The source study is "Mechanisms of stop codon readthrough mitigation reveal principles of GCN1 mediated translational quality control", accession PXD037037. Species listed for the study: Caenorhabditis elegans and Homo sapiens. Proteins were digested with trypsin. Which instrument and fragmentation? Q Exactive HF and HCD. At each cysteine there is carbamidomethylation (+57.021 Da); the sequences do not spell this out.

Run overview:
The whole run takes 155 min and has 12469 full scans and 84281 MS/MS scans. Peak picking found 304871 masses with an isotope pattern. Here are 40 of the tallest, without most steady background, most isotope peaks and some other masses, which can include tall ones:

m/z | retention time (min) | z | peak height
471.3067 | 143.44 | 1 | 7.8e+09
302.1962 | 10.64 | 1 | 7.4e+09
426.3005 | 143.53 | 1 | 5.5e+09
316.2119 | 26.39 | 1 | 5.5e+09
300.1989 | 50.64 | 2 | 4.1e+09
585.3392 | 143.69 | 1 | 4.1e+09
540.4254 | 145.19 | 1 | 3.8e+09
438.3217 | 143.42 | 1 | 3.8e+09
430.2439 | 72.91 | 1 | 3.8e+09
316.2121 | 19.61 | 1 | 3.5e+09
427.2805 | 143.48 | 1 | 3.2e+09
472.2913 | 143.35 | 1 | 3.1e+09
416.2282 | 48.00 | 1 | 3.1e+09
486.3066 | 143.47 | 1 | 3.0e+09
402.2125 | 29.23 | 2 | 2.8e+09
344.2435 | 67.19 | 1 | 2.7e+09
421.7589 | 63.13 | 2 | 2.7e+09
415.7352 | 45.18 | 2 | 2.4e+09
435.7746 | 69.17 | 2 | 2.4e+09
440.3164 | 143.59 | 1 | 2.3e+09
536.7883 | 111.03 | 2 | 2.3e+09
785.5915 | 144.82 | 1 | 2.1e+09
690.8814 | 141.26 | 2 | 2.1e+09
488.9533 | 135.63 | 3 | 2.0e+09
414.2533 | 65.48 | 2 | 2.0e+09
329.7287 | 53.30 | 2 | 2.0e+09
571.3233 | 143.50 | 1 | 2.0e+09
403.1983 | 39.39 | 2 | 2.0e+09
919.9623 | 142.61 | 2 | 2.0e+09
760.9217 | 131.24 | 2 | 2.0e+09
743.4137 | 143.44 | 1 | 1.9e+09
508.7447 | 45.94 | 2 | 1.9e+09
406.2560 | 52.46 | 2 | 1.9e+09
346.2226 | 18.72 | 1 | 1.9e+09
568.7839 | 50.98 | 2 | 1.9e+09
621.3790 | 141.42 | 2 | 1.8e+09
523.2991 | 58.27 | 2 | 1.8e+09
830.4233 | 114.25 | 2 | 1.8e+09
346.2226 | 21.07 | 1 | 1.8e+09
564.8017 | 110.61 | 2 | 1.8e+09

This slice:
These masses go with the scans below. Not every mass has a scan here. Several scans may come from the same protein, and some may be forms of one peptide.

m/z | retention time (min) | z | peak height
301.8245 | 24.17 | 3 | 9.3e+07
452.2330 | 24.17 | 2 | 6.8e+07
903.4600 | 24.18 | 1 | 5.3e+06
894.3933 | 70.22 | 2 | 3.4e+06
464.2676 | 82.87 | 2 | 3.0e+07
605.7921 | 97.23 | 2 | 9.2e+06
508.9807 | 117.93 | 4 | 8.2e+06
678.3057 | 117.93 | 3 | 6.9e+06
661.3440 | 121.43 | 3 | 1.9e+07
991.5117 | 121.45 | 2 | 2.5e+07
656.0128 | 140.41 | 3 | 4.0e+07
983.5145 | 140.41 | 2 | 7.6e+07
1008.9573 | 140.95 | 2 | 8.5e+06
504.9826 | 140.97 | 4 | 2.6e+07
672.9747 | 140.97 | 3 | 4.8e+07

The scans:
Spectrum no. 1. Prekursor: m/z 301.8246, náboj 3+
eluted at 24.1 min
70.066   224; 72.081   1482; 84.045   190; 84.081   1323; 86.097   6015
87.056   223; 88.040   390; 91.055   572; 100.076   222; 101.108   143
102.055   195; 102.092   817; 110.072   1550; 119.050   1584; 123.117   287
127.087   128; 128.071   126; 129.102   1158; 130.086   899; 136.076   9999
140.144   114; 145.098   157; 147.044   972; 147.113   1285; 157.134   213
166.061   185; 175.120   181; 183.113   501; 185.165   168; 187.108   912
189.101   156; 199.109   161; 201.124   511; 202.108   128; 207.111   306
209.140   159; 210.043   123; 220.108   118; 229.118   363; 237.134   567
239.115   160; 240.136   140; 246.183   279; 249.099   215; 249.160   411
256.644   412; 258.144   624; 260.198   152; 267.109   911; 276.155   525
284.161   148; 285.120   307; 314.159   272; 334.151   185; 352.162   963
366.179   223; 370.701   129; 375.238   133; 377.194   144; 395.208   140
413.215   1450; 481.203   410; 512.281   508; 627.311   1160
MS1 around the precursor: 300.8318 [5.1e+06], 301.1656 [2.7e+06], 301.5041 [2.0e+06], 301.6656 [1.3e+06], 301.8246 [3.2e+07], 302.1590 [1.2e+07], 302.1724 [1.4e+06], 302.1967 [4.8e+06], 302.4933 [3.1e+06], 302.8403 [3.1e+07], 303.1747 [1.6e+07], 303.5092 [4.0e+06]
Rank 1: YLDVHEK
How sure: 0.99
Next best: none
Fragment assignments: imm. V (72.081); imm. E-H2O (84.045); imm. K-NH3 (84.081); imm. L/I (86.097); imm. D (88.040); imm. K (101.108); imm. E (102.055); imm. H (110.072); y1-H2O (129.102); y1-NH3 (130.086); imm. Y (136.076); y1 (147.113); int. LD-CO (201.124); y3++ (207.111); int. VH-CO (209.140); int. LD (229.118); int. VH (237.134); int. HE-CO (239.115); int. HE-H2O (249.099); a2 (249.160); y4++ (256.644); y2-H2O (258.144); int. HE (267.109); y2 (276.155); y5++ (314.159); int. DVH (352.162); int. VHE (366.179); y6++ (370.701); y3-H2O (395.208); y3 (413.215); int. DVHE (481.203); y4 (512.281); y5 (627.311)

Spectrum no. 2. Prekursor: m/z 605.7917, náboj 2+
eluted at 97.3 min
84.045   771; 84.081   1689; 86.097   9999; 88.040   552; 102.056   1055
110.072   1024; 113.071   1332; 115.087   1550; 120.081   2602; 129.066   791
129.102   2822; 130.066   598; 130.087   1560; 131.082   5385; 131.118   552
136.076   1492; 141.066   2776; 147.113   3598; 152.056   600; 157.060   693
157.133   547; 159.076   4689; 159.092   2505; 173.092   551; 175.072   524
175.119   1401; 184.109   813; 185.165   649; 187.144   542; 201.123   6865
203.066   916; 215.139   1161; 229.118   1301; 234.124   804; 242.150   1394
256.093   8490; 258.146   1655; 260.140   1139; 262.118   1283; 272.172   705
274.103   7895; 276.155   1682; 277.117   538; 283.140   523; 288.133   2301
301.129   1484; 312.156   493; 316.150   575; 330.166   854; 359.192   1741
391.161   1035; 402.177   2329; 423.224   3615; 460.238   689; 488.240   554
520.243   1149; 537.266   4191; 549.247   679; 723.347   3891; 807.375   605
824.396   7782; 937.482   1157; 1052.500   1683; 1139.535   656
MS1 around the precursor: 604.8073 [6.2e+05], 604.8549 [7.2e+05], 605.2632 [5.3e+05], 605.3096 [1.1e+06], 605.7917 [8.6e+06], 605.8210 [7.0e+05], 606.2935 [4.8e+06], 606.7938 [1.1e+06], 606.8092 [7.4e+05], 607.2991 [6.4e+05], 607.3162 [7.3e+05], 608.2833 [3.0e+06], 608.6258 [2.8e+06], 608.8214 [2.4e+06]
Rank 1: ASDITWNFEK
How sure: 0.99
Next best: none
Fragment assignments: imm. E-H2O (84.045); imm. K-NH3 (84.081); imm. L/I (86.097); imm. D (88.040); imm. E (102.056); imm. F (120.081); y1-H2O (129.102); y1-NH3 (130.087); a2 (131.082); b2-H2O (141.066); y1 (147.113); b2 (159.076); imm. W (159.092); int. SD-CO (175.072); int. IT-CO (187.144); int. DI-CO (201.123); int. SD (203.066); int. IT (215.139); int. DI (229.118); int. NF-CO (234.124); b3-H2O (256.093); y2-H2O (258.146); int. TW-CO (260.140); int. NF (262.118); b3 (274.103); y2 (276.155); int. FE (277.117); int. TW (288.133); int. WN (301.129); int. DIT-H2O (312.156); int. SDI (316.150); int. DIT (330.166); int. NFE (391.161); int. TWN (402.177); y3 (423.224); y7-H2O++ (460.238); b5 (488.240); y4-NH3 (520.243); y4 (537.266); int. TWNF (549.247); y5 (723.347); y6-NH3 (807.375); y6 (824.396); y7 (937.482); y8 (1052.500); y9 (1139.535)

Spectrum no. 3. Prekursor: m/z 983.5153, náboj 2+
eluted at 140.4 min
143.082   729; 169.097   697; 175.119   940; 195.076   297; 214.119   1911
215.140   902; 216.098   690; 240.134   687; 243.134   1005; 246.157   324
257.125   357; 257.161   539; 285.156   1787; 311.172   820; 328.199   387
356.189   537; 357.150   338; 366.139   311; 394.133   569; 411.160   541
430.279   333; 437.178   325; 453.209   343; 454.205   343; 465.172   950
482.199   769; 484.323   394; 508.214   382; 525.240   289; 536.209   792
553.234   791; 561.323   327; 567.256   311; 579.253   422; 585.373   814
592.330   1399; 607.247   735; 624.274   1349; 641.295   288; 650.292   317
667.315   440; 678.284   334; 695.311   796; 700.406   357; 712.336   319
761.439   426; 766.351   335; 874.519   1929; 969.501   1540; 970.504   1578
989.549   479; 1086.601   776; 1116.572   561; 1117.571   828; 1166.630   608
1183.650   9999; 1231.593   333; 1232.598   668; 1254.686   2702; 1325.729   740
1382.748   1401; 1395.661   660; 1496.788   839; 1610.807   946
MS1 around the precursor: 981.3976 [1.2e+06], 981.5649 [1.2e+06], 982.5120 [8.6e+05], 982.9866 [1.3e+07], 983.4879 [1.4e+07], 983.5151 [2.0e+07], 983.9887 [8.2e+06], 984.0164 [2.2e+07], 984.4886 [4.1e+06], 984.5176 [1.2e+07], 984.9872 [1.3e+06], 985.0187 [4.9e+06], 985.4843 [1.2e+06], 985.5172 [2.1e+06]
Rank 1: AAAAANNGAAPPDLSLMALAR
How sure: 0.99
Next best: none
Fragment assignments: b2 (143.082); int. AP (169.097); y1 (175.119); b3 (214.119); int. AAP (240.134); y2 (246.157); int. AAN (257.125); a4 (257.161); b4 (285.156); a5 (328.199); b5 (356.189); int. ANNG (357.150); y4 (430.279); b6-NH3 (453.209); y5 (561.323); b7-NH3 (567.256); y11++ (592.330); b8-NH3 (624.274); b8 (641.295); b9-NH3 (695.311); b9 (712.336); y7 (761.439); b10-NH3 (766.351); y8 (874.519); y9 (989.549); y10 (1086.601); y11-NH3 (1166.630); y11 (1183.650); y12 (1254.686); y13 (1325.729); y14 (1382.748); y15 (1496.788)

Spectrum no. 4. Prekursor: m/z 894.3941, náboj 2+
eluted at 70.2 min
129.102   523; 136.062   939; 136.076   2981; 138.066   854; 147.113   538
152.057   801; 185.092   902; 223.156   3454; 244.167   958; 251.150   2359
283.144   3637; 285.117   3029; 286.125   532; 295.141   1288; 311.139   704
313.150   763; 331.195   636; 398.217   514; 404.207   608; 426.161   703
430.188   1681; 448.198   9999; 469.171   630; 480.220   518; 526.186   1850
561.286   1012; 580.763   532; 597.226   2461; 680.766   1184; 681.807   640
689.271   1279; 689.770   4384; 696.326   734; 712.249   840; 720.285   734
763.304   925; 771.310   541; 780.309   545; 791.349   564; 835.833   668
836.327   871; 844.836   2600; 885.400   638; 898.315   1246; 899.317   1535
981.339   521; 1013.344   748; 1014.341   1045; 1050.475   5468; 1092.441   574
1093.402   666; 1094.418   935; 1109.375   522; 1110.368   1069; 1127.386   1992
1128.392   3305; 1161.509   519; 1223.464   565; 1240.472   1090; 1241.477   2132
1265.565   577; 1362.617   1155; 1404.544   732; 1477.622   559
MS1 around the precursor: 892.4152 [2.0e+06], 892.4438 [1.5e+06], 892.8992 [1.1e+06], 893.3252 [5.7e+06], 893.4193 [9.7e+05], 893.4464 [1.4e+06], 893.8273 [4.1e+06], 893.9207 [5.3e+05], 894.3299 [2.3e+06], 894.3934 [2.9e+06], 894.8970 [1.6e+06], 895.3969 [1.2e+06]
Rank 1: FYDPSQPEQSYDSPK
How sure: 0.99
Next best: none
Fragment assignments: y1-H2O (129.102); imm. Y (136.076); y1 (147.113); y2 (244.167); a2 (283.144); int. PSQ-H2O (295.141); b2 (311.139); int. PSQ (313.150); y3 (331.195); b3 (426.161); y10-H2O++ (580.763); y12++ (681.807); y6 (696.326); b6-H2O (720.285); precursor-H2O++ (885.400); y9 (1050.475); y10-NH3 (1161.509); y11 (1265.565); y12 (1362.617); y13 (1477.622)

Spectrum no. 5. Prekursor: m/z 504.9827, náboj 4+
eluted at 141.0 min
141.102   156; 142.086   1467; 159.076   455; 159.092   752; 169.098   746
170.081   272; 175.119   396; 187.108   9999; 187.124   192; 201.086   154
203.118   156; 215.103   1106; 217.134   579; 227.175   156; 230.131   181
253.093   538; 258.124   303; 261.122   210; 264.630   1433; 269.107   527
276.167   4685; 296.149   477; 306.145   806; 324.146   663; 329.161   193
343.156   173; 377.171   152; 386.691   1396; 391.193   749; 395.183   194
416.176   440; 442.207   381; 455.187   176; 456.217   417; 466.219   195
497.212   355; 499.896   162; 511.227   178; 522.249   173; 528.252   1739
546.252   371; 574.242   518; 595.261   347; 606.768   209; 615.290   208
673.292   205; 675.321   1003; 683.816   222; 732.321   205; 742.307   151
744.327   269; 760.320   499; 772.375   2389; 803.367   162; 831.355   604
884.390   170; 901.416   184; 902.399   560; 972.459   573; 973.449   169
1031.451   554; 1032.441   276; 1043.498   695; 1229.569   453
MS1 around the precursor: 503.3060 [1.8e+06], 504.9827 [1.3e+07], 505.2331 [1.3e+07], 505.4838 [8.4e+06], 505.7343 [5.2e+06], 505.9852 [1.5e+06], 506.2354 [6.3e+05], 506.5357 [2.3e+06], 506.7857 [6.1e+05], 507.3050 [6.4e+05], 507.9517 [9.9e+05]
Rank 1: DVSAFMHWAAEPFHDTR
How sure: 0.99
Next best: none
Fragment assignments: int. SA (159.076); imm. W (159.092); y1 (175.119); a2 (187.108); int. AE (201.086); b2 (215.103); int. WA-CO (230.131); int. HD (253.093); int. WA (258.124); y4++ (264.630); int. MH (269.107); y2 (276.167); int. HW-CO (296.149); int. SAF (306.145); int. HW (324.146); y5-H2O++ (329.161); y6++ (386.691); y3 (391.193); int. HWA (395.183); int. FMH (416.176); y7-H2O++ (442.207); int. MHW (455.187); y11+++ (456.217); int. HWAA (466.219); int. PFHD (497.212); y12+++ (499.896); y4-NH3 (511.227); y9++ (522.249); y4 (528.252); y10++ (615.290); y5 (675.321); y11++ (683.816); y6 (772.375); y7-NH3 (884.390); y7 (901.416); y8 (972.459); y9 (1043.498); y10 (1229.569)

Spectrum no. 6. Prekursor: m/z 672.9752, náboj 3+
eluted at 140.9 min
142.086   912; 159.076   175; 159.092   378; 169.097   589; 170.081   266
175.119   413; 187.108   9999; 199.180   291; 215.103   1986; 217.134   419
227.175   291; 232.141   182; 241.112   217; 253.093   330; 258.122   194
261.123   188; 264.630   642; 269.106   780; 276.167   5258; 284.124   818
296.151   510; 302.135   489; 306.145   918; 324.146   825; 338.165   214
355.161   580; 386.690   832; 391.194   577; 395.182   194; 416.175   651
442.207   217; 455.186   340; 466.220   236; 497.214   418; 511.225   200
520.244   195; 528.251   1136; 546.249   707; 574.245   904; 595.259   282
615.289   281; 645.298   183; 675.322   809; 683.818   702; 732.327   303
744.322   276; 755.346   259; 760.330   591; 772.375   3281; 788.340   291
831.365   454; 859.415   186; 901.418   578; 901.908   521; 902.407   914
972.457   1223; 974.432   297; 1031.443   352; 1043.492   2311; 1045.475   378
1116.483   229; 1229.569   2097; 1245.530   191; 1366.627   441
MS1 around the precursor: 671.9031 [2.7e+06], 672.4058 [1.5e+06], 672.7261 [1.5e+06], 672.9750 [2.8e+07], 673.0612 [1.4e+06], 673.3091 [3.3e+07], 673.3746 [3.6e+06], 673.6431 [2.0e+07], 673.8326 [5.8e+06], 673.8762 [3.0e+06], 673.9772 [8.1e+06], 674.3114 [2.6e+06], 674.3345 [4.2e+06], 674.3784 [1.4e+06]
Same neutral mass as scan 5, at another charge and at about the same time. Shared peaks include scan 5's y6, y6++, y7, y8, y9, y10, y10++ and y11++.
Rank 1: DVSAFMHWAAEPFHDTR
How sure: 0.99
Next best: none
Fragment assignments: int. SA (159.076); imm. W (159.092); y1 (175.119); a2 (187.108); b2 (215.103); int. MH-CO (241.112); int. HD (253.093); int. WA (258.122); y4++ (264.630); int. MH (269.106); y2 (276.167); b3-H2O (284.124); int. HW-CO (296.151); b3 (302.135); int. SAF (306.145); int. HW (324.146); y5++ (338.165); b4-H2O (355.161); y6++ (386.690); y3 (391.194); int. HWA (395.182); int. FMH (416.175); y7-H2O++ (442.207); int. MHW (455.186); int. HWAA (466.220); int. PFHD (497.214); y4-NH3 (511.225); b5 (520.244); y4 (528.251); y10++ (615.289); y5 (675.322); y11++ (683.818); y6-NH3 (755.346); y6 (772.375); b7 (788.340); y7 (901.418); y15++ (901.908); y15++ iso1 (902.407); y8 (972.457); y9 (1043.492); y10 (1229.569); b11 (1245.530); y11 (1366.627)

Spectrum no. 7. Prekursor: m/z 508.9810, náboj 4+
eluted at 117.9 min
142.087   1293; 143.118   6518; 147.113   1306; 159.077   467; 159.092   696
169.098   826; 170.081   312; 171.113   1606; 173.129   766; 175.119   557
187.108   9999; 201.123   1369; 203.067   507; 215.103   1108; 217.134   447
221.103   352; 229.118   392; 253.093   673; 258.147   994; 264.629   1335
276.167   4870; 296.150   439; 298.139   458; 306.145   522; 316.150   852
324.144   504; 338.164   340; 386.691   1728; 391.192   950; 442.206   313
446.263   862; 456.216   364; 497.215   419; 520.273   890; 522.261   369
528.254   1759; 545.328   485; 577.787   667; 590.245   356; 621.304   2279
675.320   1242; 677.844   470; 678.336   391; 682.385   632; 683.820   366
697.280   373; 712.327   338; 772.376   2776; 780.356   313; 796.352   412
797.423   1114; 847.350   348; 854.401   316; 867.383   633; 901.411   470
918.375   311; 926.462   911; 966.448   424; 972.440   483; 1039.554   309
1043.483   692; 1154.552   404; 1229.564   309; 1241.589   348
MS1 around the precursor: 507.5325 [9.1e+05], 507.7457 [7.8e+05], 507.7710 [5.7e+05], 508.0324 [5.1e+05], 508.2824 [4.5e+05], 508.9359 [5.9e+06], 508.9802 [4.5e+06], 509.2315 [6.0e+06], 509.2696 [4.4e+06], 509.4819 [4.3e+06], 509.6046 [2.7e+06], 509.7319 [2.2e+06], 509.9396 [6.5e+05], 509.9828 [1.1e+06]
Compared with scan 6, this peptide measures about 15.99 Da heavier. Recurring here: scan 6's y5++, y6, y6++, y7, y8, y9, y10 and y11++.
Rank 1: DVSAFM(+15.99)HWAAEPFHDTR
How sure: 0.99
Next best: none
Fragment assignments: int. SA (159.077); imm. W (159.092); y1 (175.119); a2 (187.108); b2 (215.103); int. HD (253.093); int. VSA (258.147); y4++ (264.629); y2 (276.167); int. HW-CO (296.150); int. AEP (298.139); int. SAF (306.145); int. HW (324.144); y5++ (338.164); y6++ (386.691); y3 (391.192); y7-H2O++ (442.206); y11+++ (456.216); int. PFHD (497.215); y4 (528.254); y5 (675.320); y11++ (683.820); y6 (772.376); y7 (901.411); y8 (972.440); y9 (1043.483); y10 (1229.564)
Probably mixed in: GIISDLEDHVAVEK (3+, m/z 508.94): y1 (147.113); b2 (171.113); y4 (446.263); y5 (545.328); y6 (682.385); y8 (926.462)

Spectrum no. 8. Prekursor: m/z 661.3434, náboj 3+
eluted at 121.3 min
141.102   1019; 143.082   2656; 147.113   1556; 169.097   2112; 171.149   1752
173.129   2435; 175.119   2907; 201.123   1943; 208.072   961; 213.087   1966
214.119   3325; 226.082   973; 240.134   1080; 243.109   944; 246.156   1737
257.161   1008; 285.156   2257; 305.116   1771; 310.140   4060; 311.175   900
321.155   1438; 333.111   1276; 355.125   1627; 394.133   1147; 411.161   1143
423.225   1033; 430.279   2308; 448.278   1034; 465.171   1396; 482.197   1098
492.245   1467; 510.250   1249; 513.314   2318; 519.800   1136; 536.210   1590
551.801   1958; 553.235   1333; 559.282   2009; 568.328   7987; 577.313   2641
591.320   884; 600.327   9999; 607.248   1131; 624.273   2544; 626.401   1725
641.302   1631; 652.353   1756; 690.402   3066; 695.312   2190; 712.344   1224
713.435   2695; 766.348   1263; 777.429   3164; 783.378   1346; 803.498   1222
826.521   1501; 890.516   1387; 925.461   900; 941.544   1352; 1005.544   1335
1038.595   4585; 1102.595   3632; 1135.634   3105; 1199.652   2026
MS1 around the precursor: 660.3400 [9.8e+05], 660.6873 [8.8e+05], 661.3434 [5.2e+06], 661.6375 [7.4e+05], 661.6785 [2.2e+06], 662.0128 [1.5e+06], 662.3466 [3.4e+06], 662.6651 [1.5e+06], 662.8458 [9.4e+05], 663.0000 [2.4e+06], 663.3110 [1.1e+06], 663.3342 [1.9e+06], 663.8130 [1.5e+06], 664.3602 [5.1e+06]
Relative to scan 3, this peptide measures about 15.99 Da heavier. Recurring here: that scan's b2, b3, b4, b8, b9, y1, y2 and y4. Moved by the same mass: that scan's y5 to 577.313, y7 to 777.429, y8 to 890.516, y9 to 1005.544, y10 to 1102.595.
Rank 1: AAAAANNGAAPPDLSLM(+15.99)ALAR
How sure: 0.99
Next best: none
Fragment assignments: int. AP-CO (141.102); b2 (143.082); int. AP (169.097); int. LS-CO (173.129); y1 (175.119); int. LS (201.123); int. PD (213.087); b3 (214.119); int. AAP (240.134); int. NGA (243.109); y2 (246.156); a4 (257.161); b4 (285.156); int. PPD (310.140); int. PPDL (423.225); y4 (430.279); y5-CH4SO (513.314); y10-CH4SO++ (519.800); y10++ (551.801); y11-CH4SO++ (568.328); y5 (577.313); y11-H2O++ (591.320); y11++ (600.327); b8-NH3 (624.273); y6-CH4SO (626.401); b8 (641.302); y6 (690.402); b9-NH3 (695.312); b9 (712.344); y7-CH4SO (713.435); b10-NH3 (766.348); y7 (777.429); b10 (783.378); y8-CH4SO (826.521); y8 (890.516); y9-CH4SO (941.544); y9 (1005.544); y10-CH4SO (1038.595); y10 (1102.595); y11 (1199.652)

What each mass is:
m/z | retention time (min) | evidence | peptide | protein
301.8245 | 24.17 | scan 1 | YLDVHEK | tin-10
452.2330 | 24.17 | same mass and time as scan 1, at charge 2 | YLDVHEK | tin-10
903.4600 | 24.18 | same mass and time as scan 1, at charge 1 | YLDVHEK | tin-10
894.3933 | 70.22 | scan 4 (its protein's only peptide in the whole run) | FYDPSQPEQSYDSPK | C48B4.10 (rests on one peptide)
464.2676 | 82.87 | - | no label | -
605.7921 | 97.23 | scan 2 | ASDITWNFEK | gpx-5
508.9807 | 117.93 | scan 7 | DVSAFM(+15.99)HWAAEPFHDTR | cyc-1
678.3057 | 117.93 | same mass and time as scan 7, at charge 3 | DVSAFM(+15.99)HWAAEPFHDTR | cyc-1
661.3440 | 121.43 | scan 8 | AAAAANNGAAPPDLSLM(+15.99)ALAR | cyc-1
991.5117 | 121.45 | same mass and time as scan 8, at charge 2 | AAAAANNGAAPPDLSLM(+15.99)ALAR | cyc-1
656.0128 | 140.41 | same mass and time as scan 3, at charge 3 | AAAAANNGAAPPDLSLMALAR | cyc-1
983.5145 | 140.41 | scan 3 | AAAAANNGAAPPDLSLMALAR | cyc-1
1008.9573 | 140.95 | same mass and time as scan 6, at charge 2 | DVSAFMHWAAEPFHDTR | cyc-1
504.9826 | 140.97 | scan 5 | DVSAFMHWAAEPFHDTR | cyc-1
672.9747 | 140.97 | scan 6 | DVSAFMHWAAEPFHDTR | cyc-1

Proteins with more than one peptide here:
- Scans 3, 5, 6, 7 and 8: 2 peptides of Cytochrome c domain-containing protein (cyc-1, Q18853). These scans cover residues 136-156 and 221-237 of its 285 residues.